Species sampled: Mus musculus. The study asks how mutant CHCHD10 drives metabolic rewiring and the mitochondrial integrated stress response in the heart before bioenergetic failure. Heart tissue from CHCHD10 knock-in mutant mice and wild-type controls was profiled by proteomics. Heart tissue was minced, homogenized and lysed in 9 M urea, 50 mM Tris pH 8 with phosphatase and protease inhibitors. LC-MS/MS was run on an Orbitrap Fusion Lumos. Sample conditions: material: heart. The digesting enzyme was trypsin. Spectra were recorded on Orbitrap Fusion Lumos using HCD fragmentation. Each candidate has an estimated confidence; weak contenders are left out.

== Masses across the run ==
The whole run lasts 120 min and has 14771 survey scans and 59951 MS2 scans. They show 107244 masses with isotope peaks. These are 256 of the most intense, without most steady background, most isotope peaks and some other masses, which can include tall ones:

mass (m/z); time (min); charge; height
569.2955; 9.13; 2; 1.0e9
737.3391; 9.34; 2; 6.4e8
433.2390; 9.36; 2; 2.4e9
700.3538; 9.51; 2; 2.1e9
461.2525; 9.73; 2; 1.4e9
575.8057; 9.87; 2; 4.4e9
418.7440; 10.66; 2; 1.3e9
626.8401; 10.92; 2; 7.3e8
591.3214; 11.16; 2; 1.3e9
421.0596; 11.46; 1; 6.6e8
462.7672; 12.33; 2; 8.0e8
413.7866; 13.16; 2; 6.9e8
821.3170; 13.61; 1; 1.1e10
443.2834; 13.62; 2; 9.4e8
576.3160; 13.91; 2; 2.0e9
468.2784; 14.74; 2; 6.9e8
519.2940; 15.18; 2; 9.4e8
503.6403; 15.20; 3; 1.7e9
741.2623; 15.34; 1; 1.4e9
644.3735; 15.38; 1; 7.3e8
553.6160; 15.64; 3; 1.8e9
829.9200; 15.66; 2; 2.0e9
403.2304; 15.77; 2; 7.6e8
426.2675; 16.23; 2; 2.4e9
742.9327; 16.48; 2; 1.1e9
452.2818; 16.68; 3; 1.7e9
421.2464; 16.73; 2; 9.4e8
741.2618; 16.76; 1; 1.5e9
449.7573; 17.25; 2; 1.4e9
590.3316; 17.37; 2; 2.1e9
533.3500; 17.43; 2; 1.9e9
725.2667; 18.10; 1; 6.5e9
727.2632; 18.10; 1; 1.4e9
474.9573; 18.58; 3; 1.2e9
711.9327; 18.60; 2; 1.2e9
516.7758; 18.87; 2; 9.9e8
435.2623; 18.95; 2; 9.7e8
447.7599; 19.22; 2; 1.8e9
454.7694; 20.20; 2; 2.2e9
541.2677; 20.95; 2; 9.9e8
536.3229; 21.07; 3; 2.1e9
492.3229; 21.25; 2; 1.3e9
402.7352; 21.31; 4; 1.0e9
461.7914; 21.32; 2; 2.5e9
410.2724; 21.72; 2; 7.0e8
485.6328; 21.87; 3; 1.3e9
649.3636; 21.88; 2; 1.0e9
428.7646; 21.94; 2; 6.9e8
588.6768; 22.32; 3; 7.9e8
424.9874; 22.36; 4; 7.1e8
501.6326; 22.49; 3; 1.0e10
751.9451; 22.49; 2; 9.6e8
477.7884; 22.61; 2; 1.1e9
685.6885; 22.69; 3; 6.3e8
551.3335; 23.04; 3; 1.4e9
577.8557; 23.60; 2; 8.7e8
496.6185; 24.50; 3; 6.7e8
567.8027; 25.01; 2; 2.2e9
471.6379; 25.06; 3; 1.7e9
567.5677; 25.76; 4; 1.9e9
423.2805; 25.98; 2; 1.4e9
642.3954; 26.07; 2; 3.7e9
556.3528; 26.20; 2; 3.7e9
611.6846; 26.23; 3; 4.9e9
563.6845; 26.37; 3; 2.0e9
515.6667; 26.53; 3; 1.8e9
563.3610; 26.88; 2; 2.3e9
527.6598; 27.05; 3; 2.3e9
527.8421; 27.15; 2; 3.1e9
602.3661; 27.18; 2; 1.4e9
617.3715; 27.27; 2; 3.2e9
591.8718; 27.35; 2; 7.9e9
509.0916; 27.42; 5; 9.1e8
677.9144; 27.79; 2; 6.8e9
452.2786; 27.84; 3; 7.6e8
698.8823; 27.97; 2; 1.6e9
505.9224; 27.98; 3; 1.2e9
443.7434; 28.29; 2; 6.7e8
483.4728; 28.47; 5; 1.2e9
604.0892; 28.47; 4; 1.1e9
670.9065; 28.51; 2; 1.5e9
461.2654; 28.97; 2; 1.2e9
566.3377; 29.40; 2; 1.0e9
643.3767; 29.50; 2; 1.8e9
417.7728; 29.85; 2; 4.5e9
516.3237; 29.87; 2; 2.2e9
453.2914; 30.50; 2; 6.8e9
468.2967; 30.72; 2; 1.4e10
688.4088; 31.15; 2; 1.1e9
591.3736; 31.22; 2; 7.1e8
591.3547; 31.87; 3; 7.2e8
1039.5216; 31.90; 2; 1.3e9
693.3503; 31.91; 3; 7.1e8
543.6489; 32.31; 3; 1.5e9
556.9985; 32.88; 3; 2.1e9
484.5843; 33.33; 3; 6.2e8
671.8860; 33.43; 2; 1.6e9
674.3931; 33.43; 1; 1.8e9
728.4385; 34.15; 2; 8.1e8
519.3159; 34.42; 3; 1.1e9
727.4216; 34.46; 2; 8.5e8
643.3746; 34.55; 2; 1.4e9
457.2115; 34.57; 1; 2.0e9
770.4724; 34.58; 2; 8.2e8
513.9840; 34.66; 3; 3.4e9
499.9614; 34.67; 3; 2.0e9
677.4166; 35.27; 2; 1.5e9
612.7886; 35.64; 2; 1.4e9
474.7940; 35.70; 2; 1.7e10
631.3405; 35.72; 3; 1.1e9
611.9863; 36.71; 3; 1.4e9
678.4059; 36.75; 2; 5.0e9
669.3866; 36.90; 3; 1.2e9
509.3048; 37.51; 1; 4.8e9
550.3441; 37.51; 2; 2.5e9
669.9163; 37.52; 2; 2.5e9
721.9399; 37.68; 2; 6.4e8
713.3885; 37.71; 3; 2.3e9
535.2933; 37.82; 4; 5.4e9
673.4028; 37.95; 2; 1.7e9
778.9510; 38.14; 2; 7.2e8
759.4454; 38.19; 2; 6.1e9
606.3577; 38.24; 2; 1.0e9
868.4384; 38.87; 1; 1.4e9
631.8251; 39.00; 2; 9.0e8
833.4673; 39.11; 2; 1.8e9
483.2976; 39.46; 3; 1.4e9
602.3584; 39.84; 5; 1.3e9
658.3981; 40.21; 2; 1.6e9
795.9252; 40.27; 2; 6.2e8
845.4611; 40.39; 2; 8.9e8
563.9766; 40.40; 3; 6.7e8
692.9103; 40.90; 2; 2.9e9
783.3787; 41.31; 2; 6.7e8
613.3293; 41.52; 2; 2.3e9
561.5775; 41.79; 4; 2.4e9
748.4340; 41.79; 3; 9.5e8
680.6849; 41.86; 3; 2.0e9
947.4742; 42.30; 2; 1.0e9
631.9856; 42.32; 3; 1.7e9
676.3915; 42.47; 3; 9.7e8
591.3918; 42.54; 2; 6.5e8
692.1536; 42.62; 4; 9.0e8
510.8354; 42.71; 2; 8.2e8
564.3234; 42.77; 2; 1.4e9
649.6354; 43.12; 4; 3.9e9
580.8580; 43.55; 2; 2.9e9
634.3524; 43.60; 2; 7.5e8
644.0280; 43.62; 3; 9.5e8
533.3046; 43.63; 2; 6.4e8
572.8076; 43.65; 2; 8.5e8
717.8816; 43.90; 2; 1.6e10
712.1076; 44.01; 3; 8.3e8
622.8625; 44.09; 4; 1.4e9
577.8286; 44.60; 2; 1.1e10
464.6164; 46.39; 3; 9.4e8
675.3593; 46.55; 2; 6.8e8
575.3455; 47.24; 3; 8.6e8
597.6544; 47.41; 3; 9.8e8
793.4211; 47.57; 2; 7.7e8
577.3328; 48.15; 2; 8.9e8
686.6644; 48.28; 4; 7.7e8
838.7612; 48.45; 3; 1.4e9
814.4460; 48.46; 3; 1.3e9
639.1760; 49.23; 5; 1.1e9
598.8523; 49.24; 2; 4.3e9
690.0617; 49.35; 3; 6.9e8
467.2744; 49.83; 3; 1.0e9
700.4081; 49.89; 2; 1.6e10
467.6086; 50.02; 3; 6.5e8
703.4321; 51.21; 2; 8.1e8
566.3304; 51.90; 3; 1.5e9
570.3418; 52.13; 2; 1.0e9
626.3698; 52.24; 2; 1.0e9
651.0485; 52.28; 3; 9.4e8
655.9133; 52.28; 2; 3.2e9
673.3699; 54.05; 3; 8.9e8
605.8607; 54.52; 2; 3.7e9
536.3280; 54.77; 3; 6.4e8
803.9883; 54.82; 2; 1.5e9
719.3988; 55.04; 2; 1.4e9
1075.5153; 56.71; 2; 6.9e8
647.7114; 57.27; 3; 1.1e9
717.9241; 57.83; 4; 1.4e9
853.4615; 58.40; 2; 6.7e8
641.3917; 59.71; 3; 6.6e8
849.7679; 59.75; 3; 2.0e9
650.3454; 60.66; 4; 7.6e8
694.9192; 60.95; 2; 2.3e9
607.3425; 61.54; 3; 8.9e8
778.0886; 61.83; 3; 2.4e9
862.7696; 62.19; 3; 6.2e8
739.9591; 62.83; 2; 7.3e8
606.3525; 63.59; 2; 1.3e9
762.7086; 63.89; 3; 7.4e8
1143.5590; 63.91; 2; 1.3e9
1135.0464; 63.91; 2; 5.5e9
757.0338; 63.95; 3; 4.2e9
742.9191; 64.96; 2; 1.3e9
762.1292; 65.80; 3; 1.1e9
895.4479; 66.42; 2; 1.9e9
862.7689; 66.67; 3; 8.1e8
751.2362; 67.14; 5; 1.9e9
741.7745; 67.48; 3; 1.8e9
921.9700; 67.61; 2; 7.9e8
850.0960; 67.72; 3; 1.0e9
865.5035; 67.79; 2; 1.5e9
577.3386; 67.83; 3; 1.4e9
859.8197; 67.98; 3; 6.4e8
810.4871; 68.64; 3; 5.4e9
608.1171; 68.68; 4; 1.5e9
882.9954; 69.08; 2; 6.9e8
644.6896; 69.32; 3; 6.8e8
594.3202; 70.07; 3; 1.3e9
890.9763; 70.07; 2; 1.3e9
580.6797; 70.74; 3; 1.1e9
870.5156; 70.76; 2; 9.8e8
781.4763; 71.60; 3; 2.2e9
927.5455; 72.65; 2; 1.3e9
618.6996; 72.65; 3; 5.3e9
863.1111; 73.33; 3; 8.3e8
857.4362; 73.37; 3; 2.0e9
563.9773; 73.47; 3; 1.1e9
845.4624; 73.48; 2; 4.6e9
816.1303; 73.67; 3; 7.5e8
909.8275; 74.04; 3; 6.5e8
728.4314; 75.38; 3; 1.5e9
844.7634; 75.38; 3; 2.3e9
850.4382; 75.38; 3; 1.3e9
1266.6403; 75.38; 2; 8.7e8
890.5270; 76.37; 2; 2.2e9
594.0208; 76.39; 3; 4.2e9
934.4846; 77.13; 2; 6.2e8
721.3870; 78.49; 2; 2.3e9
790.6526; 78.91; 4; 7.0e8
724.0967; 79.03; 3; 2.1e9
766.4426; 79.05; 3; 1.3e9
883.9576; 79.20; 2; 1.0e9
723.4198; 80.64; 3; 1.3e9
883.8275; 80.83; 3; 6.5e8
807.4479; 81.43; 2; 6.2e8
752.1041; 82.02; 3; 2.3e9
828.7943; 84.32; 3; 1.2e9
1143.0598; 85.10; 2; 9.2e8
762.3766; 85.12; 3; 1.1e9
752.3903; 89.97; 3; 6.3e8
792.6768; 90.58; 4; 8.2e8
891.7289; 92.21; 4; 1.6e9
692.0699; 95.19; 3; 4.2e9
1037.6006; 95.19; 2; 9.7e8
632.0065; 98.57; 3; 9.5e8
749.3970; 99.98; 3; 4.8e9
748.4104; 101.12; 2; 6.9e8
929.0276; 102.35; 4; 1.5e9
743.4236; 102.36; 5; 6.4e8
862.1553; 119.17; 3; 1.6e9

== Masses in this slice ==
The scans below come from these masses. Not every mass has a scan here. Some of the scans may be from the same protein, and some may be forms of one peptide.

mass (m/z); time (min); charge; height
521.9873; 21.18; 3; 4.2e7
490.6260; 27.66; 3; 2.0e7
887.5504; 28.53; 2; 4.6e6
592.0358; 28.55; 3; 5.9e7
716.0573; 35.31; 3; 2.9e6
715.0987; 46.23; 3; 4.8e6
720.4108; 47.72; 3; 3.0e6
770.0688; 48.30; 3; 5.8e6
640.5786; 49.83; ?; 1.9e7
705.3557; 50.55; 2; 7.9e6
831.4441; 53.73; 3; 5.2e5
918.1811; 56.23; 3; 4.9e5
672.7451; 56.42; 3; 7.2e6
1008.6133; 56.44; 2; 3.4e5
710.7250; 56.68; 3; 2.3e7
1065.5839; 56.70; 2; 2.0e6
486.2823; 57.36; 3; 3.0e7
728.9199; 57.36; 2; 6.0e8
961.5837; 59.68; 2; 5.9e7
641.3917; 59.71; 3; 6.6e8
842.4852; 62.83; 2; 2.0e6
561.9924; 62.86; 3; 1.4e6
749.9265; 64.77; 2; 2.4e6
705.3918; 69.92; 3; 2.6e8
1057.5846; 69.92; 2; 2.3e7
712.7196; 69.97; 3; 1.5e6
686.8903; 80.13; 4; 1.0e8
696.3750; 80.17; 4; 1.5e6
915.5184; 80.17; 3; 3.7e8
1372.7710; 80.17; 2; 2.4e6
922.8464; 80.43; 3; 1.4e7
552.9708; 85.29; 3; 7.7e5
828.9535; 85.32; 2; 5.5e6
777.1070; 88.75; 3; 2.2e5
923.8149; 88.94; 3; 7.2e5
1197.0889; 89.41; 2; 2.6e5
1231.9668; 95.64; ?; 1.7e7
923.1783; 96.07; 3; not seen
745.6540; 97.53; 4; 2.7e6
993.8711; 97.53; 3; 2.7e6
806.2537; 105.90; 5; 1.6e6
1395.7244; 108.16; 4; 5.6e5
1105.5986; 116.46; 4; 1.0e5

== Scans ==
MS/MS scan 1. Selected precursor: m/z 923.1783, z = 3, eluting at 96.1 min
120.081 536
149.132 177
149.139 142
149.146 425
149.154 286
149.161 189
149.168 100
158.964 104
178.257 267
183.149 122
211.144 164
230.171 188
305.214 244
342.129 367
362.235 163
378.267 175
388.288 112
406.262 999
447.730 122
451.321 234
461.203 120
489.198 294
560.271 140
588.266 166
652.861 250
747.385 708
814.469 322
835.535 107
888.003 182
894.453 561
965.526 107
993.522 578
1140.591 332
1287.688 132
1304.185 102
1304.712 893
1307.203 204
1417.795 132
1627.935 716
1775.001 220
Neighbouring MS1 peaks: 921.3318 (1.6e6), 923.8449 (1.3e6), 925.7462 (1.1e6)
Peak labels: 120.081 is imm(F); 183.149 is internal PL-CO; 211.144 is internal PL; 305.214 is tag ion; 342.129 is internal PED; 378.267 is a1+; 406.262 is b1+; 451.321 is y1+; 489.198 is internal PEDF; 588.266 is internal PEDFV; 652.861 is y8++; 747.385 is b4+; 814.469 is y11++; 835.535 is y4+; 888.003 is y12++; 894.453 is b5+; 965.526 is a6+; 993.522 is b6+; 1140.591 is b7+; 1287.688 is y8-NH3+; 1304.712 is y8+; 1417.795 is y9+; 1627.935 is y11+; 1775.001 is y12+
Top hit: [TMTpro]-TPEDFVFPLLPNEELRDK[TMTpro] (prob. 99%)
Protein: E3 ubiquitin-protein ligase ARIH2 (Arih2, Q9Z1K6)

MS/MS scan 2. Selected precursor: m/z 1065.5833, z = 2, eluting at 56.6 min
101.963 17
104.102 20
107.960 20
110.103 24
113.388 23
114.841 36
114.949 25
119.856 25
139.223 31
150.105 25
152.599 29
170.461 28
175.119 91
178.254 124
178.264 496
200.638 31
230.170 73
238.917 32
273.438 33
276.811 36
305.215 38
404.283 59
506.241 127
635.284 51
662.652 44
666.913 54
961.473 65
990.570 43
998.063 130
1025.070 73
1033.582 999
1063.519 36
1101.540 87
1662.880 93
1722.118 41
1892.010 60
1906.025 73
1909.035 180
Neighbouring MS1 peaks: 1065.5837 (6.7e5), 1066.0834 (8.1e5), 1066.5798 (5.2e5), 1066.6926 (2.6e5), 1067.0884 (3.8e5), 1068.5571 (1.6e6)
Peak labels: 175.119 is y1+; 305.215 is tag ion; 404.283 is b1+; 506.241 is y4+; 635.284 is y5+; 961.473 is y8+; 1033.582 is precursor-CH4SO++; 1101.540 is y10-CH4SO+; 1662.880 is y12-CH4SO+
Top hit: [TMTpro]-VK[TMTpro]EGM[Oxidation]NIVEAMER (prob. 90%)
Protein: Peptidyl-prolyl cis-trans isomerase A (Ppia, P17742)

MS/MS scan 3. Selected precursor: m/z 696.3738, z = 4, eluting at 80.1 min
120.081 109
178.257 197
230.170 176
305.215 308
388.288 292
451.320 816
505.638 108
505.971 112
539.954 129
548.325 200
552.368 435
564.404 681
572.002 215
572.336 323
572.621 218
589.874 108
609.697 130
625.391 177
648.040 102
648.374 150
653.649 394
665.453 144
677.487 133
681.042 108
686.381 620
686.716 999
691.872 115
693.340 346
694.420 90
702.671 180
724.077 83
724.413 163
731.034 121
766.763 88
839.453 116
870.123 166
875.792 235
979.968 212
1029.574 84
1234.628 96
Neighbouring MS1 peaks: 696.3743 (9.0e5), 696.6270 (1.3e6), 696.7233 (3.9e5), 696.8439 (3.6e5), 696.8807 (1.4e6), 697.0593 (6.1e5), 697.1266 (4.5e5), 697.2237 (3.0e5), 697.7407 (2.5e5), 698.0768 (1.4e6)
Peak labels: 120.081 is imm(F); 305.215 is tag ion; 451.320 is y1+; 564.404 is y2+; 677.487 is y3+; 691.872 is precursor-H2O++++; 839.453 is b9++; 979.968 is b11++
Top hit: [TMTpro]-SIYGEK[TMTpro]FEDENFILK[TMTpro], carrying a calcium ion in place of two protons (+37.947 Da) at an undetermined site (prob. 40%); or anything else (prob. 60%)
Protein: Peptidyl-prolyl cis-trans isomerase A (Ppia, P17742), if the peptide is right

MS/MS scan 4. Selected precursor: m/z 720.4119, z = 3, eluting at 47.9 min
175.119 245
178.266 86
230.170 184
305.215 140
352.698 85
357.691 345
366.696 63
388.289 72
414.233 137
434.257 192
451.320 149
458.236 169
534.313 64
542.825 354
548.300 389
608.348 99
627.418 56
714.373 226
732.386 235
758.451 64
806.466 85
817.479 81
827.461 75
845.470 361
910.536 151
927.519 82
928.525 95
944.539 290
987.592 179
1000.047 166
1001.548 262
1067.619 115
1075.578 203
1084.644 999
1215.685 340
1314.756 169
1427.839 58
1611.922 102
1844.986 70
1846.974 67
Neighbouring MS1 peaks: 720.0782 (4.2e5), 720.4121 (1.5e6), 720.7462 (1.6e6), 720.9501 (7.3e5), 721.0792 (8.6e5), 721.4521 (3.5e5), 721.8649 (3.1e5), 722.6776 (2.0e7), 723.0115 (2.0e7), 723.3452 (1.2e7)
Peak labels: 175.119 is y1+; 305.215 is tag ion; 434.257 is b1+; 458.236 is y4+; 534.313 is y7-NH3++; 542.825 is y7++; 548.300 is b2+; 608.348 is y8++; 627.418 is internal PPK[TMTpro]; 714.373 is b4-H2O+; 732.386 is b4+; 758.451 is internal MPPK[TMTpro]; 806.466 is y12++; 817.479 is a5+; 827.461 is b5-H2O+; 845.470 is b5+; 910.536 is internal PPK[TMTpro]PAD; 927.519 is b6-NH3+; 928.525 is b6-NH3+ 13C; 944.539 is b6+; 987.592 is y6+; 1067.619 is y7-NH3+; 1075.578 is b7+; 1084.644 is y7+; 1215.685 is y8+; 1314.756 is y9+; 1427.839 is y10+; 1611.922 is y12+
Top hit: [TMTpro]-ENPSLVMPPK[TMTpro]PADR (prob. 99%)
Protein: Protein flightless-1 homolog (Flii, Q9JJ28)

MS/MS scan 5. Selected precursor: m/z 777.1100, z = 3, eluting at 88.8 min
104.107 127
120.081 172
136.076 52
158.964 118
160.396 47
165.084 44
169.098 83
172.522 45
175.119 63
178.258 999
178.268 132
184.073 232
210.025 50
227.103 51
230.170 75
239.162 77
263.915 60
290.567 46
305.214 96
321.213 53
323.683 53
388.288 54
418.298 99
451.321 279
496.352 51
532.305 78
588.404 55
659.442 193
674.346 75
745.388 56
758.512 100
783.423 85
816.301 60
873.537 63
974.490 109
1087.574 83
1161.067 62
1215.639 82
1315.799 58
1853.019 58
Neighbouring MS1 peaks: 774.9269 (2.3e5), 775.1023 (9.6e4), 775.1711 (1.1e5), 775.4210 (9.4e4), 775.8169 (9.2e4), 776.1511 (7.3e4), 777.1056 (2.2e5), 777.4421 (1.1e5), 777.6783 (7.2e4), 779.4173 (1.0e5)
Peak labels: 175.119 is y1+; 305.214 is tag ion; 418.298 is b1+; 588.404 is b3+; 659.442 is b4+; 674.346 is y5+; 745.388 is y6+; 758.512 is b5+; 873.537 is b6+; 974.490 is y8+; 1087.574 is y9+; 1215.639 is y10+
Top hit: [TMTpro]-IIGAVDQIQLTQAQLEER (prob. 99%)
Protein: Caveolae-associated protein 1 (Cavin1, O54724)

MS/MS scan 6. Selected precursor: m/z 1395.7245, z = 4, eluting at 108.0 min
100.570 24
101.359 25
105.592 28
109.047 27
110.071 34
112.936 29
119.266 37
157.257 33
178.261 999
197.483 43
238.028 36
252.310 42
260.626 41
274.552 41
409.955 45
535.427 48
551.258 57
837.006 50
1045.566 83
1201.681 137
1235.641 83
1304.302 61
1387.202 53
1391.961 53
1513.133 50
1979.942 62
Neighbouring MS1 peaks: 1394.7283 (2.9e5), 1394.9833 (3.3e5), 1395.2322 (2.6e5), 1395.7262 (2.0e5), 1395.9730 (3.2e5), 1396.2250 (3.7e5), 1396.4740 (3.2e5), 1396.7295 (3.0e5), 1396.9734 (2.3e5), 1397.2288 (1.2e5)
Peak labels: no ion series assigned
Top hit: unknown

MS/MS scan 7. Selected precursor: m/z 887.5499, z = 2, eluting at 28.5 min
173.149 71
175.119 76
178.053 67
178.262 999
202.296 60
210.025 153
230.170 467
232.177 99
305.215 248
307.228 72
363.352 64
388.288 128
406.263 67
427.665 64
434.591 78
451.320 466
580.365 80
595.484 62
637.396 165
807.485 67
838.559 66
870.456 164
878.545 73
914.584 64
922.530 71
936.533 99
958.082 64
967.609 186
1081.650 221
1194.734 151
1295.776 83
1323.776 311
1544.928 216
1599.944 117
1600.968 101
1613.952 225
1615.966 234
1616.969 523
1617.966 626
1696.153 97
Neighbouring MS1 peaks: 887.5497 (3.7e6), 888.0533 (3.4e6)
Peak labels: 305.215 is tag ion; 406.263 is b1+; 451.320 is y1+; 580.365 is y2+; 807.485 is y4+; 838.559 is b2+; 878.545 is precursor-H2O++; 936.533 is y5+; 967.609 is b3+; 1081.650 is b4+; 1194.734 is b5+; 1295.776 is a6+; 1323.776 is b6+
Top hit: [TMTpro]-TK[TMTpro]ENLEK[TMTpro] (prob. 99%)
Protein: Caveolae-associated protein 1 (Cavin1, O54724)

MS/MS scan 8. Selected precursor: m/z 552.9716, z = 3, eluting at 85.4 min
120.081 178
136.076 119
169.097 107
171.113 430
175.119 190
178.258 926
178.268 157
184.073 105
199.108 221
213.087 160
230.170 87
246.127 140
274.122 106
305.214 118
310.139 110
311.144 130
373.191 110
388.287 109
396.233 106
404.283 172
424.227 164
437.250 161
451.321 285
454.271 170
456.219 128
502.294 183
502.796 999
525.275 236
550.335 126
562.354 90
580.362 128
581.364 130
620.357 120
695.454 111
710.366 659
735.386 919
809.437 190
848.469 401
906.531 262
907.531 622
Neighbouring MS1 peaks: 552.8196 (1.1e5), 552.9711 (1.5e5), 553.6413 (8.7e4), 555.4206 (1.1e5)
Peak labels: 136.076 is imm(Y); 175.119 is y1+; 305.214 is tag ion; 373.191 is internal LVC[Carbamidomethyl]; 404.283 is b1+; 437.250 is y3+; 550.335 is y4+; 620.357 is b3+; 710.366 is y5+; 735.386 is b4+; 809.437 is y6+; 848.469 is b5+
Top hit: [TMTpro]-VTDDLVC[Carbamidomethyl]LVYR (prob. 99%)
Protein: Signal recognition particle 9 kDa protein (Srp9, P49962)

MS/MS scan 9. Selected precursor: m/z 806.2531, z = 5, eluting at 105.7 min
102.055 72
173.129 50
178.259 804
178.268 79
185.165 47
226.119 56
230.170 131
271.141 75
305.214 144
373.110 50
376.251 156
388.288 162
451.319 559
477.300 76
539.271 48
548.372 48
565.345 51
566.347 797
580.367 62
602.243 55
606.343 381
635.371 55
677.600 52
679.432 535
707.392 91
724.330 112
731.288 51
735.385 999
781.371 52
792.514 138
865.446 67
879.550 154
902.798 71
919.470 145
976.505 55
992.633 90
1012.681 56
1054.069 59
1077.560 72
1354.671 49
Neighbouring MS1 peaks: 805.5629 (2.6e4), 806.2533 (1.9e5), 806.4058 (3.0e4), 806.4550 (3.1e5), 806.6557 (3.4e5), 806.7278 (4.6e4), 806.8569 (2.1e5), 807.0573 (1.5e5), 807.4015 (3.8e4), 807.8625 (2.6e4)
Peak labels: 102.055 is imm(E); 271.141 is internal VNG; 305.214 is tag ion; 376.251 is b1+; 451.319 is y1+; 477.300 is b2+; 566.347 is y2+; 606.343 is b3+; 635.371 is internal K[TMTpro]SD; 679.432 is y3+; 707.392 is a4+; 735.385 is b4+; 792.514 is y4+; 879.550 is y5+; 919.470 is b6+; 992.633 is y6+
Top hit: [TMTpro]-ATEEPSGTGSDELIK[TMTpro]SDQVNGVLVLSLLDK[TMTpro] (prob. 90%)
Protein: Caveolae-associated protein 1 (Cavin1, O54724)

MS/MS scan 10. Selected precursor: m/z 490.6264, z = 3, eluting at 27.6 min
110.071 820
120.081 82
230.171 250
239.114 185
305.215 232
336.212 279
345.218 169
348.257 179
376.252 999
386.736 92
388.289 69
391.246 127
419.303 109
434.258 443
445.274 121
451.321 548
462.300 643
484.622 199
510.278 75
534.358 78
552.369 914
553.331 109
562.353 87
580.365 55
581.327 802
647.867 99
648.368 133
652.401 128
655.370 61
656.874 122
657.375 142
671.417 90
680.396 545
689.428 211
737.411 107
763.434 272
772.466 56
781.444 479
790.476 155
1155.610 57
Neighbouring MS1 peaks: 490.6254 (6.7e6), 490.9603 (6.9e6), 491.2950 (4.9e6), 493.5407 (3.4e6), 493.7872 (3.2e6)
Peak labels: 110.071 is imm(H); 120.081 is imm(F); 239.114 is internal TH; 305.215 is tag ion; 336.212 is y3-H2O++; 345.218 is y3++; 386.736 is y4-H2O++; 434.258 is b1+; 445.274 is y5++; 451.321 is y1+; 484.622 is precursor-H2O+++; 510.278 is b6++; 534.358 is y2-H2O+; 552.369 is y2+; 553.331 is a2+; 581.327 is b2+; 652.401 is a3+; 671.417 is y3-H2O+; 680.396 is b3+; 689.428 is y3+; 763.434 is b4-H2O+; 772.466 is y4-H2O+; 781.444 is b4+; 790.476 is y4+
Top hit: [TMTpro]-EFVTHTK[TMTpro] (prob. 99%)
Protein: Cytosol aminopeptidase (Lap3, Q9CPY7)

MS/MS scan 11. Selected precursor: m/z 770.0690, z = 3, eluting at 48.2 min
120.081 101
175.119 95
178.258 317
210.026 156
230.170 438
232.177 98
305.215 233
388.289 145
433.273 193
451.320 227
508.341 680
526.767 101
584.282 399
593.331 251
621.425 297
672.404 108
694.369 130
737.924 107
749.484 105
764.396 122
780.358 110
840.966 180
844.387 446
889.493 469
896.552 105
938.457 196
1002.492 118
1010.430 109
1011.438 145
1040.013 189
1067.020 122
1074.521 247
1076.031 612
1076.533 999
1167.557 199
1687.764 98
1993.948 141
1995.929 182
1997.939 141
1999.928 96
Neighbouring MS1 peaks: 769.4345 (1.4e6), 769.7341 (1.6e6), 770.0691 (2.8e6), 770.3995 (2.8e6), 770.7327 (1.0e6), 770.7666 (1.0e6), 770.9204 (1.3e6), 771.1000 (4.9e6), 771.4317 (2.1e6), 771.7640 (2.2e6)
Peak labels: 120.081 is imm(F); 305.215 is tag ion; 433.273 is b1+; 451.320 is y1+; 508.341 is y2+; 526.767 is b7++; 584.282 is b8++; 621.425 is y3+; 694.369 is b4+; 749.484 is y4+; 764.396 is y10++; 780.358 is b11++; 844.387 is b12++; 896.552 is y5+; 938.457 is y14++; 1167.557 is b8+; 1687.764 is b12+
Top hit: [TMTpro]-QSSSSRDDNMFQIGK[TMTpro] (prob. 99%)
Protein: Activated RNA polymerase II transcriptional coactivator p15 (Sub1, P11031)

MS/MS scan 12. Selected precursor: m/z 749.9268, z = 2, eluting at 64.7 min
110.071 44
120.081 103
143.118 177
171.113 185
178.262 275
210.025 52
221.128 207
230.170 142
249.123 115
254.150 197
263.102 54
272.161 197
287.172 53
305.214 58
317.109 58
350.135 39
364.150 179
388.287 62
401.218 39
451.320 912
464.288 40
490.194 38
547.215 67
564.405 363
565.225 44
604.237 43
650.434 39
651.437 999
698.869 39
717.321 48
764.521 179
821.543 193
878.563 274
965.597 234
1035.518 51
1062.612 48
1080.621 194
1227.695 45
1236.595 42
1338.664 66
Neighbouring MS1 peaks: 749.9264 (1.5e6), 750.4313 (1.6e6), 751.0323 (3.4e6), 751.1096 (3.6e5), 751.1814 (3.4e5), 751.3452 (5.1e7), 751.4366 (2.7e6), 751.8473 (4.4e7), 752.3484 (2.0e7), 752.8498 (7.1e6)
Peak labels: 120.081 is imm(F); 143.118 is a2+; 171.113 is b2+; 221.128 is internal TF-CO; 249.123 is internal TF; 254.150 is b3-H2O+; 263.102 is internal FD; 272.161 is b3+; 305.214 is tag ion; 317.109 is internal DSGG; 350.135 is internal FDS; 364.150 is internal TFD; 401.218 is b4-H2O+; 451.320 is y1+; 564.405 is y2+; 651.437 is y3+; 717.321 is b8-H2O+; 764.521 is y4+; 821.543 is y5+; 878.563 is y6+; 965.597 is y7+; 1062.612 is y8-H2O+; 1080.621 is y8+; 1227.695 is y9+
Top hit: GITFDSGGISIK[TMTpro] (prob. 99%)
Protein: Cytosol aminopeptidase (Lap3, Q9CPY7)

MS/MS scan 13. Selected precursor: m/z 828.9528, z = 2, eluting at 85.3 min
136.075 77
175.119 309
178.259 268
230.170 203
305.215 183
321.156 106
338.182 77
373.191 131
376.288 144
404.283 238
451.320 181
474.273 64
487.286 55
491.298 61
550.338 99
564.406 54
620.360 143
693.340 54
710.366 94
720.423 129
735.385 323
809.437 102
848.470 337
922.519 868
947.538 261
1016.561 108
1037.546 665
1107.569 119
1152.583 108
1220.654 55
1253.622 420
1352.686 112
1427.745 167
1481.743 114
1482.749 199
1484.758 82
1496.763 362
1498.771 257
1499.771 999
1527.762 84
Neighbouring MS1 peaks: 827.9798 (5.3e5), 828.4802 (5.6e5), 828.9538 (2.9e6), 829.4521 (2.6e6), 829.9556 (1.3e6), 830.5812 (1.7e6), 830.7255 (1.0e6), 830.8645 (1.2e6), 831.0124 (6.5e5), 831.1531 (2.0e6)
Same neutral mass as scan 8, in a different charge state and at about the same time. Shared peaks include scan 8's b1+, b3+, b4+, b5+, y1+, y4+, y5+ and y6+.
Peak labels: 136.075 is imm(Y); 175.119 is y1+; 305.215 is tag ion; 321.156 is y2-NH3+; 338.182 is y2+; 373.191 is internal LVC[Carbamidomethyl]; 376.288 is a1+; 404.283 is b1+; 550.338 is y4+; 620.360 is b3+; 693.340 is y5-NH3+; 710.366 is y5+; 735.385 is b4+; 809.437 is y6+; 848.470 is b5+; 922.519 is y7+; 947.538 is b6+; 1037.546 is y8+; 1107.569 is b7+; 1152.583 is y9+; 1220.654 is b8+; 1253.622 is y10+
Top hit: [TMTpro]-VTDDLVC[Carbamidomethyl]LVYR (prob. 99%)
Protein: Signal recognition particle 9 kDa protein (Srp9, P49962)

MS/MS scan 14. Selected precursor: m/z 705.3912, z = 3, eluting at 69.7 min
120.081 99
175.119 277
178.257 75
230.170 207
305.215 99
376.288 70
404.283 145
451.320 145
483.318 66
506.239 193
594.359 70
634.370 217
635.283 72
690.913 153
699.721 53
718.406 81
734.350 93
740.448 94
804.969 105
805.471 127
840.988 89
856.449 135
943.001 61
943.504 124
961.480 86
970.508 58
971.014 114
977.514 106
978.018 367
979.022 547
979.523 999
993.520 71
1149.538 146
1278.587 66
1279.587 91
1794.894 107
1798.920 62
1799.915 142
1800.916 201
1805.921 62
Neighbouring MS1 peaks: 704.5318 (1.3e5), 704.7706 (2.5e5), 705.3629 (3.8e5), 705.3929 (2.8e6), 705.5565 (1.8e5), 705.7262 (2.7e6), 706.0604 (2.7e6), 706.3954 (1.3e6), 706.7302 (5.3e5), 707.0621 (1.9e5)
Compared with scan 2, the neutral mass is about 16.00 Da lighter. The peaks in common include scan 2's b1+, y1+, y4+, y5+ and y8+.
Peak labels: 175.119 is y1+; 305.215 is tag ion; 376.288 is a1+; 404.283 is b1+; 483.318 is b3++; 506.239 is y4+; 634.370 is b6++; 635.283 is y5+; 690.913 is b7++; 699.721 is precursor-NH3+++; 734.350 is y6+; 740.448 is b8++; 804.969 is b9++; 805.471 is b9++ 13C; 961.480 is y8+; 1149.538 is y10+; 1278.587 is y11+; 1279.587 is y11+ 13C
Top hit: [TMTpro]-VK[TMTpro]EGMNIVEAMER (prob. 99%)
Protein: Peptidyl-prolyl cis-trans isomerase A (Ppia, P17742)

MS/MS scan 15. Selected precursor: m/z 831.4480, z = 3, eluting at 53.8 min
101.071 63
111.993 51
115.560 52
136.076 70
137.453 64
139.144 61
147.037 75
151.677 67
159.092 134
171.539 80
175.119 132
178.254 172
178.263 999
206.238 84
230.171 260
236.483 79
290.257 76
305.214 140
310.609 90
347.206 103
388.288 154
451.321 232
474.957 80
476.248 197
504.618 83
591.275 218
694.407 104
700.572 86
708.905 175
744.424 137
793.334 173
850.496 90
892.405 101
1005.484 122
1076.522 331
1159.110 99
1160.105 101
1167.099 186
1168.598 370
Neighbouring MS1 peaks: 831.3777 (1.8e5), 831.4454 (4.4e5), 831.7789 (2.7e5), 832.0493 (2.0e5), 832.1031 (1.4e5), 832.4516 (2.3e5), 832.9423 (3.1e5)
Peak labels: 175.119 is y1+; 305.214 is tag ion; 347.206 is y3+; 476.248 is y4+; 591.275 is y5+; 708.905 is b8++; 744.424 is b9++; 793.334 is y7+; 850.496 is b11++; 892.405 is y8+; 1005.484 is y9+; 1076.522 is y10+
Top hit: [TMTpro]-TK[TMTpro]FGSTADALVSDDEATR (prob. 90%)
Protein: Transport and Golgi organization protein 1 homolog (Mia3, Q8BI84)

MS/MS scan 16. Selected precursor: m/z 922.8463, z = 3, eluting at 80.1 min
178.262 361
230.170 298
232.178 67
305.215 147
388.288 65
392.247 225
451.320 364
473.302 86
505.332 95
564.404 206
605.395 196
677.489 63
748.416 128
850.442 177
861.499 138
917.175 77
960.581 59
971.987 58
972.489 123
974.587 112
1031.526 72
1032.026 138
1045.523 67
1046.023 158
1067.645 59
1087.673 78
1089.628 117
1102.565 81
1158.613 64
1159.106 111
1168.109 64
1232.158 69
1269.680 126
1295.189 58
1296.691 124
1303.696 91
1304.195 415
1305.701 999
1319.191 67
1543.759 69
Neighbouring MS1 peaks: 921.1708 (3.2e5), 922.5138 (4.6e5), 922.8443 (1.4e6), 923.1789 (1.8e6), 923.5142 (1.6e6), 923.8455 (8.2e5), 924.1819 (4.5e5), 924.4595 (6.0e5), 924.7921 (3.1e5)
Peak labels: 305.215 is tag ion; 392.247 is b1+; 451.320 is y1+; 505.332 is b2+; 564.404 is y2+; 677.489 is y3+; 850.442 is b9++; 917.175 is precursor-NH3+++; 971.987 is b11++; 972.489 is b11++ 13C; 1045.523 is b12++; 1046.023 is b12++ 13C; 1067.645 is y6+; 1158.613 is b14++; 1159.106 is b14++ 13C
Top hit: [TMTpro]-SIYGEK[TMTpro]FEDENFILK[TMTpro] and a sodium ion in place of a proton (+21.982 Da), position not fixed by the fragments (prob. 90%)
Protein: Peptidyl-prolyl cis-trans isomerase A (Ppia, P17742)

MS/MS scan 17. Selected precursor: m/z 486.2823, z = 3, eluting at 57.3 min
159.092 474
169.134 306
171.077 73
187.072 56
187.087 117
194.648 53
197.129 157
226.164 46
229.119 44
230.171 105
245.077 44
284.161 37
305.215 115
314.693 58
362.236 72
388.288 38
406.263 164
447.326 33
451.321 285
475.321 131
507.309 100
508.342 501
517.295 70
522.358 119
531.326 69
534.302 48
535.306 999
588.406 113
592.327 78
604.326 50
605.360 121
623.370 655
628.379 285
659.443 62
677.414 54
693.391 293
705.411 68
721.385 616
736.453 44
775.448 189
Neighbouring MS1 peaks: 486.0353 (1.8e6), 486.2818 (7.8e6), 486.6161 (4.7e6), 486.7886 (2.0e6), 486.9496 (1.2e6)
Peak labels: 159.092 is imm(W); 226.164 is y1++; 229.119 is internal LD; 305.215 is tag ion; 406.263 is b1+; 451.321 is y1+; 507.309 is a2+; 508.342 is y2+; 517.295 is b2-H2O+; 535.306 is b2+; 605.360 is y3-H2O+; 623.370 is y3+; 693.391 is a3+; 721.385 is b3+; 736.453 is y4+
Top hit: [TMTpro]-TEWLDGK[TMTpro] (prob. 99%)
Protein: Peptidyl-prolyl cis-trans isomerase A (Ppia, P17742)

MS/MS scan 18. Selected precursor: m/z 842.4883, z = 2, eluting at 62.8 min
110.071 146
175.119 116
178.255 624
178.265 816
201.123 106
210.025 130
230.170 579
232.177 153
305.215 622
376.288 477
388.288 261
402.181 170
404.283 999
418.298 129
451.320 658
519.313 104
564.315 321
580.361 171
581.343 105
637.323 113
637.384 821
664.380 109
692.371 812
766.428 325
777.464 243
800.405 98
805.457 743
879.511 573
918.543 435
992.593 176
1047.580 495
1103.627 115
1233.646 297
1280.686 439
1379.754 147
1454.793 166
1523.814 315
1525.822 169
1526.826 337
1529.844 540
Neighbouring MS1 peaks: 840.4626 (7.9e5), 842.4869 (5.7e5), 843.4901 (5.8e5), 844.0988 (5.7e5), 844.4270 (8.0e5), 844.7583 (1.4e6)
Peak labels: 305.215 is tag ion; 376.288 is a1+; 402.181 is internal C[Carbamidomethyl]QI; 404.283 is b1+; 451.320 is y1+; 564.315 is b2+; 580.361 is y2+; 637.384 is y3+; 664.380 is a3+; 692.371 is b3+; 766.428 is y4+; 777.464 is a4+; 805.457 is b4+; 879.511 is y5+; 918.543 is b5+; 992.593 is y6+; 1047.580 is b6+; 1103.627 is y7-NH3+; 1233.646 is b8+; 1280.686 is y8+
Top hit: [TMTpro]-VC[Carbamidomethyl]QILEGEK[TMTpro] (prob. 99%)
Protein: Insulin receptor (Insr, P15208)

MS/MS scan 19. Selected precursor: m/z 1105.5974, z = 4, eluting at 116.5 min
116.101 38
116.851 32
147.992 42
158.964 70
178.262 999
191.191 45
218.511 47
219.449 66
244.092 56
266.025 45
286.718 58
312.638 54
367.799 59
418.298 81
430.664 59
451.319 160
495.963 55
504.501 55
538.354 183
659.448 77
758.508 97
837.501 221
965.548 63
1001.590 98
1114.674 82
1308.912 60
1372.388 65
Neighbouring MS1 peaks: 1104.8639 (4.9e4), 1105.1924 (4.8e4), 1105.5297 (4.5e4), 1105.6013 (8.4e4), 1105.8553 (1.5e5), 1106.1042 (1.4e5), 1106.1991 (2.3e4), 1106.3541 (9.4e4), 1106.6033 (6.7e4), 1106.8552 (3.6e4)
Relative to scan 5, the neutral mass is about 2090.05 Da heavier. Recurring here: scan 5's b1+, b4+ and b5+.
Peak labels: 418.298 is b1+; 451.319 is y1+; 538.354 is y2+; 659.448 is b4+; 758.508 is b5+; 837.501 is y5+; 965.548 is y6+; 1001.590 is b7+; 1114.674 is b8+
Top hit: [TMTpro]-IIGAVDQIQLTQAQLEERQAEMEGAVQSIQGELSK[TMTpro] (prob. 90%)
Protein: Caveolae-associated protein 1 (Cavin1, O54724)

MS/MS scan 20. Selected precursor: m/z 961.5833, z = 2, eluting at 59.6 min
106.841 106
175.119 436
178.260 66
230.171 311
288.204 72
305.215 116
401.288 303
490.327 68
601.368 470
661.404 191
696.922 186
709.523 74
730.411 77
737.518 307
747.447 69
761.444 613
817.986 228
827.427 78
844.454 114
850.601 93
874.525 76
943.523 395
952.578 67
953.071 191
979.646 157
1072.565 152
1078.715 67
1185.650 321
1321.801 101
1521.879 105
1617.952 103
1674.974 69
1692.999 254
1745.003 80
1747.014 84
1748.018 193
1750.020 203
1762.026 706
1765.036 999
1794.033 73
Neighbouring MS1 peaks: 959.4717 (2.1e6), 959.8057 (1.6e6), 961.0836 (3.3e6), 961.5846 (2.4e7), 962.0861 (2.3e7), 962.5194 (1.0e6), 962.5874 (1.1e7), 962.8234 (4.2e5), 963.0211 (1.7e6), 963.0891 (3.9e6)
Peak labels: 175.119 is y1+; 288.204 is y2+; 305.215 is tag ion; 401.288 is y3+; 601.368 is y5+; 661.404 is b6++; 696.922 is b7++; 709.523 is a1+; 730.411 is y6+; 737.518 is b1+; 761.444 is b8++; 817.986 is b9++; 827.427 is y7-NH3+; 844.454 is y7+; 850.601 is b2+; 874.525 is b10++; 943.523 is y8+; 952.578 is precursor-H2O++; 953.071 is precursor-NH3++; 979.646 is b3+; 1072.565 is y9+; 1078.715 is b4+; 1185.650 is y10+; 1321.801 is b6+; 1521.879 is b8+; 1617.952 is b9-NH3+
Top hit: [TMTpro]-K[TMTpro]LEVNEAELLR (prob. 99%)
Protein: Caveolae-associated protein 1 (Cavin1, O54724)

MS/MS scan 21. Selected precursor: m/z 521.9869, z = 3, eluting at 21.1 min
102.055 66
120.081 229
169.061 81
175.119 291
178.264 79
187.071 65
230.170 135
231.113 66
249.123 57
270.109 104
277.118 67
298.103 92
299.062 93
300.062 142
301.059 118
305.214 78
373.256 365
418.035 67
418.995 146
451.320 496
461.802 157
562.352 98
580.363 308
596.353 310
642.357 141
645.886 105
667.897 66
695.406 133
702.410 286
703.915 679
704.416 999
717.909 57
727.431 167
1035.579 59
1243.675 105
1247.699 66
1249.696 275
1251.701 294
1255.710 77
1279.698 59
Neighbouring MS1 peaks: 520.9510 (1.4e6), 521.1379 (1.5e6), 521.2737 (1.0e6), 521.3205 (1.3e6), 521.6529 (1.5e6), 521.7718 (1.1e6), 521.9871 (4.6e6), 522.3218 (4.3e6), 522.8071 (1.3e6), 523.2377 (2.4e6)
Peak labels: 175.119 is y1+; 305.214 is tag ion; 373.256 is y3+; 461.802 is b3++; 596.353 is b6++; 642.357 is y6+; 645.886 is b7++
Top hit: [TMTpro]-ANK[TMTpro]PGDVVR (prob. 99%)
Protein: Cytosol aminopeptidase (Lap3, Q9CPY7)

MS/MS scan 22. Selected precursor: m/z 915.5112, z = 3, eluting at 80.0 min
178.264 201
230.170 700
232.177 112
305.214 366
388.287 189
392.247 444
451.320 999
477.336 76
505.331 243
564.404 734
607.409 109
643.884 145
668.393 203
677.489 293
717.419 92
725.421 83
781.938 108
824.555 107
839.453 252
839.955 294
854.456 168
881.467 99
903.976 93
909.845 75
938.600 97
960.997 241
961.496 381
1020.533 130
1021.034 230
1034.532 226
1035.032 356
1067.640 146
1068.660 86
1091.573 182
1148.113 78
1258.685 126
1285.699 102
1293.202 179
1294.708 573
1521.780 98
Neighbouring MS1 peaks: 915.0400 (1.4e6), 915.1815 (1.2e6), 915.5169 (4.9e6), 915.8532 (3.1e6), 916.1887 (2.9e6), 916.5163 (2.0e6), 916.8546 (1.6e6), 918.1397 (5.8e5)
Compared with scan 16, the neutral mass is about 22.01 Da lighter. Shared peaks include that scan's b1+, b2+, y1+, y2+, y3+ and y6+. Moved by the same mass, divided by the ion's charge: that scan's b9++ to 839.453, b11++ to 960.997, b12++ to 1034.532.
Peak labels: 305.214 is tag ion; 392.247 is b1+; 451.320 is y1+; 477.336 is a2+; 505.331 is b2+; 564.404 is y2+; 643.884 is b6++; 668.393 is b3+; 677.489 is y3+; 717.419 is b7++; 725.421 is b4+; 781.938 is b8++; 824.555 is y4+; 839.453 is b9++; 839.955 is b9++ 13C; 854.456 is b5+; 903.976 is b10++; 909.845 is precursor-NH3+++; 938.600 is y5+; 960.997 is b11++; 961.496 is b11++ 13C; 1034.532 is b12++; 1035.032 is b12++ 13C; 1067.640 is y6+
Top hit: [TMTpro]-SIYGEK[TMTpro]FEDENFILK[TMTpro] (prob. 90%)
Protein: Peptidyl-prolyl cis-trans isomerase A (Ppia, P17742)

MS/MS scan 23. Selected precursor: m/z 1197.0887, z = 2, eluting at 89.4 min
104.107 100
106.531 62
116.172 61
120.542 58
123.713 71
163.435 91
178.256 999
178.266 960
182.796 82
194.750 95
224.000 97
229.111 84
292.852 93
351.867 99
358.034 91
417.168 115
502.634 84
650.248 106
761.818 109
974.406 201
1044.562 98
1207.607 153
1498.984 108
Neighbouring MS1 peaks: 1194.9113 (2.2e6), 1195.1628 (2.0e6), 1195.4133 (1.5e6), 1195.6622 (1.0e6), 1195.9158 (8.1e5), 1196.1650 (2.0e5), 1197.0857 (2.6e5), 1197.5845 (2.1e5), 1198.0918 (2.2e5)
Peak labels: 974.406 is b5+; 1044.562 is y10+; 1207.607 is y11+
Top hit: [TMTpro]-C[Carbamidomethyl]YC[Carbamidomethyl]ADVIYPMAVVATAER (prob. 60%); or anything else (prob. 40%)
Protein: mRNA export factor (Rae1, Q8C570), if the peptide is right

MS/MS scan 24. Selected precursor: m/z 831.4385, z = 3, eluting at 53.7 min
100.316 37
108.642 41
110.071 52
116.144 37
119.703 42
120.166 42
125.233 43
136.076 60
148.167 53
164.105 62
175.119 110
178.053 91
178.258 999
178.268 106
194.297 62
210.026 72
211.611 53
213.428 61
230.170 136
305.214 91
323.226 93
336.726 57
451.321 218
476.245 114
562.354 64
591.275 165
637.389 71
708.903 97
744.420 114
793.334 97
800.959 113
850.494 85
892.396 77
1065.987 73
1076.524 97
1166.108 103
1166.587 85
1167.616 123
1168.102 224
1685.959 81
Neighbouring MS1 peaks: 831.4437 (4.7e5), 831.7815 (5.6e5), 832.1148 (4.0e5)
Same precursor as scan 15 and at about the same time. Shared peaks include that scan's b9++, b11++, y1+, y4+, y5+, y7+, y8+ and y10+.
Peak labels: 175.119 is y1+; 305.214 is tag ion; 476.245 is y4+; 591.275 is y5+; 708.903 is b8++; 744.420 is b9++; 793.334 is y7+; 800.959 is b10++; 850.494 is b11++; 892.396 is y8+; 1076.524 is y10+
Top hit: [TMTpro]-TK[TMTpro]FGSTADALVSDDEATR (prob. 90%)
Protein: Transport and Golgi organization protein 1 homolog (Mia3, Q8BI84)

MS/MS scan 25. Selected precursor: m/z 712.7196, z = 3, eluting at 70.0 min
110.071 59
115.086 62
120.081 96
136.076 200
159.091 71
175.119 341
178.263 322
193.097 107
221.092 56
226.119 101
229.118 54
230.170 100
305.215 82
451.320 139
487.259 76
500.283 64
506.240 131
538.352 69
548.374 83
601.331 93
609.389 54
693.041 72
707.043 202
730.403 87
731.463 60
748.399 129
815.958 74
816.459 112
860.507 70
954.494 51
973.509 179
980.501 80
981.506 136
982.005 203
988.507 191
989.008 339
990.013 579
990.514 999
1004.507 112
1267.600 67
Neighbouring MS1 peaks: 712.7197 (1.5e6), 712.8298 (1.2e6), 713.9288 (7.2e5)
Peak labels: 175.119 is y1+; 305.215 is tag ion; 506.240 is y4+; 707.043 is precursor-NH3+++; 815.958 is b9++; 816.459 is b9++ 13C; 981.506 is b12++; 982.005 is b12++ 13C
Top hit: [TMTpro]-VK[TMTpro]EGMNIVEAMER and a sodium ion in place of a proton (+21.982 Da), position not fixed by the fragments (prob. 20%); or [TMTpro]-LVDVEEM[Oxidation]NYLASK[TMTpro] isolated at M+1 (prob. 15%); or anything else (prob. 65%)
More than one sequence is compatible with the scan.
Protein: Peptidyl-prolyl cis-trans isomerase A (Ppia, P17742), if the peptide is right

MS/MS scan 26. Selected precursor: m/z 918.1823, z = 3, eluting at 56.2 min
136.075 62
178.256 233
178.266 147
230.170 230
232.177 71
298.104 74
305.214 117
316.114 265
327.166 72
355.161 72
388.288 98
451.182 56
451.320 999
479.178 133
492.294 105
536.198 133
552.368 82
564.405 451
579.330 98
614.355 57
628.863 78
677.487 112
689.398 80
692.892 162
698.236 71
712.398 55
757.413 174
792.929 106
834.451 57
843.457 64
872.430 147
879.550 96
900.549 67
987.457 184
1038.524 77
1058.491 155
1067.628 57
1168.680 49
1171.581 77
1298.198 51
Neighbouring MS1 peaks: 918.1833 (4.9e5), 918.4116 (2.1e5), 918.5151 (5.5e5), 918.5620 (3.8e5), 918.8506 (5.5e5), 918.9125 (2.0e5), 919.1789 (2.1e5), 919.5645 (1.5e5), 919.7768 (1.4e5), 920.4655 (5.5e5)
Peak labels: 305.214 is tag ion; 451.320 is y1+; 492.294 is b3++; 564.405 is y2+; 579.330 is b5++; 628.863 is b6++; 677.487 is y3+; 692.892 is b7++; 757.413 is b8++; 792.929 is b9++; 834.451 is b10-H2O++; 843.457 is b10++; 879.550 is y5+; 1038.524 is b14++; 1067.628 is y7+; 1168.680 is y8+
Top hit: [TMTpro]-MK[TMTpro]DSSVQEATSTSDILK[TMTpro] (prob. 99%)
Protein: Serine/arginine repetitive matrix protein 1 (Srrm1, Q52KI8)

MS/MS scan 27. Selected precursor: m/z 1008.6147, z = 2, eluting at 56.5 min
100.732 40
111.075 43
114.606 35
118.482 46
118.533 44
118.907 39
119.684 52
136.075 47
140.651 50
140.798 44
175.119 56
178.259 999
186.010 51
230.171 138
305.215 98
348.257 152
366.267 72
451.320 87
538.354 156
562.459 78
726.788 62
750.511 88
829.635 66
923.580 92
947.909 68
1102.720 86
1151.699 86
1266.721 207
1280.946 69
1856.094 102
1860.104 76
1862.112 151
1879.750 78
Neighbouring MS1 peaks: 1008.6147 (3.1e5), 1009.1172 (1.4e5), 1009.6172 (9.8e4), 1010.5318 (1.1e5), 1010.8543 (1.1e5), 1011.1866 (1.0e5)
Peak labels: 305.215 is tag ion; 451.320 is y1+; 538.354 is y2+; 750.511 is y4+; 923.580 is b3+; 1151.699 is b5+; 1266.721 is b6+
Top hit: [TMTpro]-GEK[TMTpro]LDDLVSK[TMTpro] (prob. 99%)
Protein: Synaptobrevin homolog YKT6 (Ykt6, Q9CQW1)

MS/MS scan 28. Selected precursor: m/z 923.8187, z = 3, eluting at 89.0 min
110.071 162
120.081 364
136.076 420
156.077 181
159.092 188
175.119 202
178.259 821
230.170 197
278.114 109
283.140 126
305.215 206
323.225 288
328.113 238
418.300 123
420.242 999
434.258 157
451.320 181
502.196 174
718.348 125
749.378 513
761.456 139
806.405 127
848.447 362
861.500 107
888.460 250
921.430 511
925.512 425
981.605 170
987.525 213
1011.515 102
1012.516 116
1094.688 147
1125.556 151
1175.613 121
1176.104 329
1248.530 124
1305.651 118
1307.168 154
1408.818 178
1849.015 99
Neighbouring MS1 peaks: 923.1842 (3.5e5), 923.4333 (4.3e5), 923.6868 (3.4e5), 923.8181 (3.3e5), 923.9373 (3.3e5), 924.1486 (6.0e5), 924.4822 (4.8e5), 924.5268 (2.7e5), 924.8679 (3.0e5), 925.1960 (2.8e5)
Peak labels: 159.092 is imm(W); 175.119 is y1+; 305.215 is tag ion; 328.113 is internal DPD; 420.242 is b1+; 502.196 is internal PTGMD; 761.456 is y10++; 806.405 is b5+; 921.430 is b6+; 981.605 is y6+; 1094.688 is y7+; 1175.613 is y18++; 1248.530 is b9+; 1408.818 is y9+; 1849.015 is y13+
Top hit: [TMTpro]-DPTGMDPDDIWQLSSSLK[TMTpro]R (prob. 90%)
Protein: Signal peptidase complex subunit 2 (Spcs2, Q9CYN2)

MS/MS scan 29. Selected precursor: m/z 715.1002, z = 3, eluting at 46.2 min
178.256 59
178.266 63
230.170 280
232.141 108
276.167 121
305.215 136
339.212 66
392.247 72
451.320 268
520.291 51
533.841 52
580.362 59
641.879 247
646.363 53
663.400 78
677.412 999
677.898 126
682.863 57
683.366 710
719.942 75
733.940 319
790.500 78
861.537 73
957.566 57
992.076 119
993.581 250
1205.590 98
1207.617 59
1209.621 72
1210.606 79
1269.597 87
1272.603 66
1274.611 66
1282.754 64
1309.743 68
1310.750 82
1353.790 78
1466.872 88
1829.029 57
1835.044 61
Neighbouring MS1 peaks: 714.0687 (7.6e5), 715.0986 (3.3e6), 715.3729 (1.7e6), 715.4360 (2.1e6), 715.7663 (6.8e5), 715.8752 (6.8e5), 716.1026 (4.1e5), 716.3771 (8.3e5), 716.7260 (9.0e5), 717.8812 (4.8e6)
Peak labels: 305.215 is tag ion; 339.212 is y3++; 392.247 is b1+; 451.320 is y1+; 533.841 is b4++; 580.362 is y2+; 641.879 is b6++; 677.412 is y3+; 733.940 is b8++; 790.500 is y4+; 861.537 is y5+; 1282.754 is b6+; 1353.790 is b7+; 1466.872 is b8+
Top hit: [TMTpro]-SLK[TMTpro]ESEALPEK[TMTpro] (prob. 99%)
Protein: Caveolae-associated protein 1 (Cavin1, O54724)

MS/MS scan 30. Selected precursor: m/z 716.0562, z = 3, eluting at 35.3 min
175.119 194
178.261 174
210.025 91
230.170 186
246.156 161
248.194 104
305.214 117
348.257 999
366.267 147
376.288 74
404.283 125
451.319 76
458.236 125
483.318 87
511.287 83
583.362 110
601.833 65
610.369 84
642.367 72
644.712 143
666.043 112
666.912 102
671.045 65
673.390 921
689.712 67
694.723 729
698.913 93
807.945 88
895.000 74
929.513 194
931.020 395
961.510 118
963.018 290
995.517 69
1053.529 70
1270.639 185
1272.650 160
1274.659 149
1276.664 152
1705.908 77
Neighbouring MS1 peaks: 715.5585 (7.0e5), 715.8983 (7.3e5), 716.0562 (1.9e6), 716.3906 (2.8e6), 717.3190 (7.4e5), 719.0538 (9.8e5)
Relative to scan 14, the neutral mass is about 31.99 Da heavier. Recurring here: that scan's b1+, b3++ and y1+.
Peak labels: 175.119 is y1+; 305.214 is tag ion; 376.288 is a1+; 404.283 is b1+; 458.236 is y4-CH4SO+; 483.318 is b3++; 642.367 is b6++; 694.723 is precursor-CH4SO+++; 698.913 is b7++
Top hit: [TMTpro]-VK[TMTpro]EGM[Oxidation]NIVEAM[Oxidation]ER (prob. 90%)
Protein: Peptidyl-prolyl cis-trans isomerase A (Ppia, P17742)

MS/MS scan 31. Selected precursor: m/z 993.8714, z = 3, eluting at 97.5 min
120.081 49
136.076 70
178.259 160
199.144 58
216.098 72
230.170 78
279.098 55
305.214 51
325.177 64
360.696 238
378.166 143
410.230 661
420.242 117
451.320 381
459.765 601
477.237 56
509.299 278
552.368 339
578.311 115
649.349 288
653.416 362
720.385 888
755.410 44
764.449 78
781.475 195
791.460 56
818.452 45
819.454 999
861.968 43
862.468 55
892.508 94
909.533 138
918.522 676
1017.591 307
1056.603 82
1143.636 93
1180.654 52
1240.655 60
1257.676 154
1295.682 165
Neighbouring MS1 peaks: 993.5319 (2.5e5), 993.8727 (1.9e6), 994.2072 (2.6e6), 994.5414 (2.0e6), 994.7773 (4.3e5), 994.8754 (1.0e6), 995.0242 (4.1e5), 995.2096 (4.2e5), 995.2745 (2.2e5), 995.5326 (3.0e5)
Peak labels: 120.081 is imm(F); 136.076 is imm(Y); 199.144 is internal VV; 216.098 is internal TN; 279.098 is internal YD; 305.214 is tag ion; 378.166 is internal VYD; 420.242 is b1+; 451.320 is y1+; 477.237 is internal VVYD; 552.368 is y2+; 578.311 is b3+; 649.349 is b4+; 653.416 is y3+; 720.385 is b5+; 764.449 is y4-NH3+; 781.475 is y4+; 791.460 is a6+; 819.454 is b6+; 892.508 is y5-NH3+; 909.533 is y5+; 918.522 is b7+; 1017.591 is b8+; 1056.603 is y6+; 1143.636 is y7+; 1180.654 is b9+; 1240.655 is y8-NH3+; 1257.676 is y8+; 1295.682 is b10+
Top hit: [TMTpro]-DSAAAVVVYDITNVNSFQQTTK[TMTpro] (prob. 99%)
Protein: Isoform 2 of Ras-related protein Rab-6A (Rab6a, P35279-2) (or a close relative)

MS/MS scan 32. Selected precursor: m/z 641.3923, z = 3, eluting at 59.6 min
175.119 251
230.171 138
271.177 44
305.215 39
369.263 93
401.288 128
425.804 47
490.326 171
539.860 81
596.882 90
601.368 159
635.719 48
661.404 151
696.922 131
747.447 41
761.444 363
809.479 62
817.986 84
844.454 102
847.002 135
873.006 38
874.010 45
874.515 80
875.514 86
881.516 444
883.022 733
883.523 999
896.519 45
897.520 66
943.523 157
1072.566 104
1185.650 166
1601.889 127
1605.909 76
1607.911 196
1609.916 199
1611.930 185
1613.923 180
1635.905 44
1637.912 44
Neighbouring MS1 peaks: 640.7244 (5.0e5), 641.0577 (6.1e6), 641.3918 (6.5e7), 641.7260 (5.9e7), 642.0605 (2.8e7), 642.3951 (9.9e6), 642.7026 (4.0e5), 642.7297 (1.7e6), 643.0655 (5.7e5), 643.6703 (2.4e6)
The same neutral mass as scan 20, in a different charge state and at about the same time. Recurring here: scan 20's b9++, y1+, y3+, y5+, y7+, y8+, y9+ and y10+.
Peak labels: 175.119 is y1+; 271.177 is y2-NH3+; 305.215 is tag ion; 369.263 is b1++; 401.288 is y3+; 425.804 is b2++; 490.326 is b3++; 539.860 is b4++; 596.882 is b5++; 601.368 is y5+; 635.719 is precursor-NH3+++; 661.404 is b6++; 696.922 is b7++; 761.444 is b8++; 809.479 is b9-NH3++; 817.986 is b9++; 844.454 is y7+; 943.523 is y8+; 1072.566 is y9+; 1185.650 is y10+
Top hit: [TMTpro]-K[TMTpro]LEVNEAELLR (prob. 99%)
Protein: Caveolae-associated protein 1 (Cavin1, O54724)

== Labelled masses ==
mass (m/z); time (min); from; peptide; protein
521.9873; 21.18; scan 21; [TMTpro]-ANK[TMTpro]PGDVVR; Lap3
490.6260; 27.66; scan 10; [TMTpro]-EFVTHTK[TMTpro]; Lap3
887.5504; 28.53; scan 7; [TMTpro]-TK[TMTpro]ENLEK[TMTpro]; Cavin1
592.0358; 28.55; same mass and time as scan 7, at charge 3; [TMTpro]-TK[TMTpro]ENLEK[TMTpro]; Cavin1
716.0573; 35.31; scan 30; [TMTpro]-VK[TMTpro]EGM[Oxidation]NIVEAM[Oxidation]ER; Ppia
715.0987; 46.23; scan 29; [TMTpro]-SLK[TMTpro]ESEALPEK[TMTpro]; Cavin1
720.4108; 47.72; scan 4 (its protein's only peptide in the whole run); [TMTpro]-ENPSLVMPPK[TMTpro]PADR; Flii (rests on one peptide)
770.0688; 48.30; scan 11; [TMTpro]-QSSSSRDDNMFQIGK[TMTpro]; Sub1
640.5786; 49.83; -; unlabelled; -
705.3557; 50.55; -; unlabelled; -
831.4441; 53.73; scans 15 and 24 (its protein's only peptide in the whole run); [TMTpro]-TK[TMTpro]FGSTADALVSDDEATR; Mia3 (rests on one peptide)
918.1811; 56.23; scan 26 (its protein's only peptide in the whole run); [TMTpro]-MK[TMTpro]DSSVQEATSTSDILK[TMTpro]; Srrm1 (rests on one peptide)
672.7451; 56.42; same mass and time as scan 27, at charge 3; [TMTpro]-GEK[TMTpro]LDDLVSK[TMTpro]; Ykt6
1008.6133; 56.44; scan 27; [TMTpro]-GEK[TMTpro]LDDLVSK[TMTpro]; Ykt6
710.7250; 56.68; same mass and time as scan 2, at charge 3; [TMTpro]-VK[TMTpro]EGM[Oxidation]NIVEAMER; Ppia
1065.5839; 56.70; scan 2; [TMTpro]-VK[TMTpro]EGM[Oxidation]NIVEAMER; Ppia
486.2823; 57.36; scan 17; [TMTpro]-TEWLDGK[TMTpro]; Ppia
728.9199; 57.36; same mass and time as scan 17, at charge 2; [TMTpro]-TEWLDGK[TMTpro]; Ppia
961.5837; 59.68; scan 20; [TMTpro]-K[TMTpro]LEVNEAELLR; Cavin1
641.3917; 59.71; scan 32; [TMTpro]-K[TMTpro]LEVNEAELLR; Cavin1
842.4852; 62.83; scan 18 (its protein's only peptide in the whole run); [TMTpro]-VC[Carbamidomethyl]QILEGEK[TMTpro]; Insr (rests on one peptide)
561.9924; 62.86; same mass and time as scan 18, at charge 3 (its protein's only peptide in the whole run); [TMTpro]-VC[Carbamidomethyl]QILEGEK[TMTpro]; Insr (rests on one peptide)
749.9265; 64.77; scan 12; GITFDSGGISIK[TMTpro]; Lap3
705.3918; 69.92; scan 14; [TMTpro]-VK[TMTpro]EGMNIVEAMER; Ppia
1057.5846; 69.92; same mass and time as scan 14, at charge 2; [TMTpro]-VK[TMTpro]EGMNIVEAMER; Ppia
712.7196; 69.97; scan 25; [TMTpro]-VK[TMTpro]EGMNIVEAMER, carrying a sodium ion in place of a proton (+21.982 Da) at an undetermined site (only a guess); Ppia, if the peptide is right
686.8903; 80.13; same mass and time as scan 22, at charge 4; [TMTpro]-SIYGEK[TMTpro]FEDENFILK[TMTpro]; Ppia
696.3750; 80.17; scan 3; [TMTpro]-SIYGEK[TMTpro]FEDENFILK[TMTpro] plus a calcium ion in place of two protons (+37.947 Da), site not determined (only a guess); Ppia, if the peptide is right
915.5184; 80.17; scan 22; [TMTpro]-SIYGEK[TMTpro]FEDENFILK[TMTpro]; Ppia
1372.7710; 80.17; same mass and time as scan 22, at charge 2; [TMTpro]-SIYGEK[TMTpro]FEDENFILK[TMTpro]; Ppia
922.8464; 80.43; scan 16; [TMTpro]-SIYGEK[TMTpro]FEDENFILK[TMTpro] and a sodium ion in place of a proton (+21.982 Da), position not fixed by the fragments; Ppia
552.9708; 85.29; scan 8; [TMTpro]-VTDDLVC[Carbamidomethyl]LVYR; Srp9
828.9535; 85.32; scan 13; [TMTpro]-VTDDLVC[Carbamidomethyl]LVYR; Srp9
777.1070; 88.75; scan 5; [TMTpro]-IIGAVDQIQLTQAQLEER; Cavin1
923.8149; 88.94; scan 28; [TMTpro]-DPTGMDPDDIWQLSSSLK[TMTpro]R; Spcs2
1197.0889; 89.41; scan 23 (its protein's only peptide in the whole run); [TMTpro]-C[Carbamidomethyl]YC[Carbamidomethyl]ADVIYPMAVVATAER (uncertain); Rae1, if the peptide is right (rests on one peptide)
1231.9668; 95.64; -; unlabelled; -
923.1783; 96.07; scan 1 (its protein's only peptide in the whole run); [TMTpro]-TPEDFVFPLLPNEELRDK[TMTpro]; Arih2 (rests on one peptide)
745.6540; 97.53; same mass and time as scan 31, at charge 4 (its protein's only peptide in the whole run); [TMTpro]-DSAAAVVVYDITNVNSFQQTTK[TMTpro]; Rab6a (or a close relative) (rests on one peptide)
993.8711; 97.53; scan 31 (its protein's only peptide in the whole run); [TMTpro]-DSAAAVVVYDITNVNSFQQTTK[TMTpro]; Rab6a (or a close relative) (rests on one peptide)
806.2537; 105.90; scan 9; [TMTpro]-ATEEPSGTGSDELIK[TMTpro]SDQVNGVLVLSLLDK[TMTpro]; Cavin1
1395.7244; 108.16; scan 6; unlabelled; -
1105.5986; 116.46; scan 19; [TMTpro]-IIGAVDQIQLTQAQLEERQAEMEGAVQSIQGELSK[TMTpro]; Cavin1

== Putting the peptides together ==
- Scans 2, 14, 16, 17, 22 and 30: 3 peptides of Peptidyl-prolyl cis-trans isomerase A (Ppia, P17742). These scans cover residues 77-91, 119-125 and 132-144 of its 164 residues. Scans 3 and 25 may belong here too.
- Scans 5, 7, 9, 19, 20, 29 and 32: 6 peptides of Caveolae-associated protein 1 (Cavin1, O54724). These scans cover residues 33-97, 139-149, 173-183 and 261-267 of its 392 residues.
- Scans 10, 12 and 21: 3 peptides of Cytosol aminopeptidase (Lap3, Q9CPY7). These scans cover residues 283-294, 343-351 and 470-476 of its 519 residues.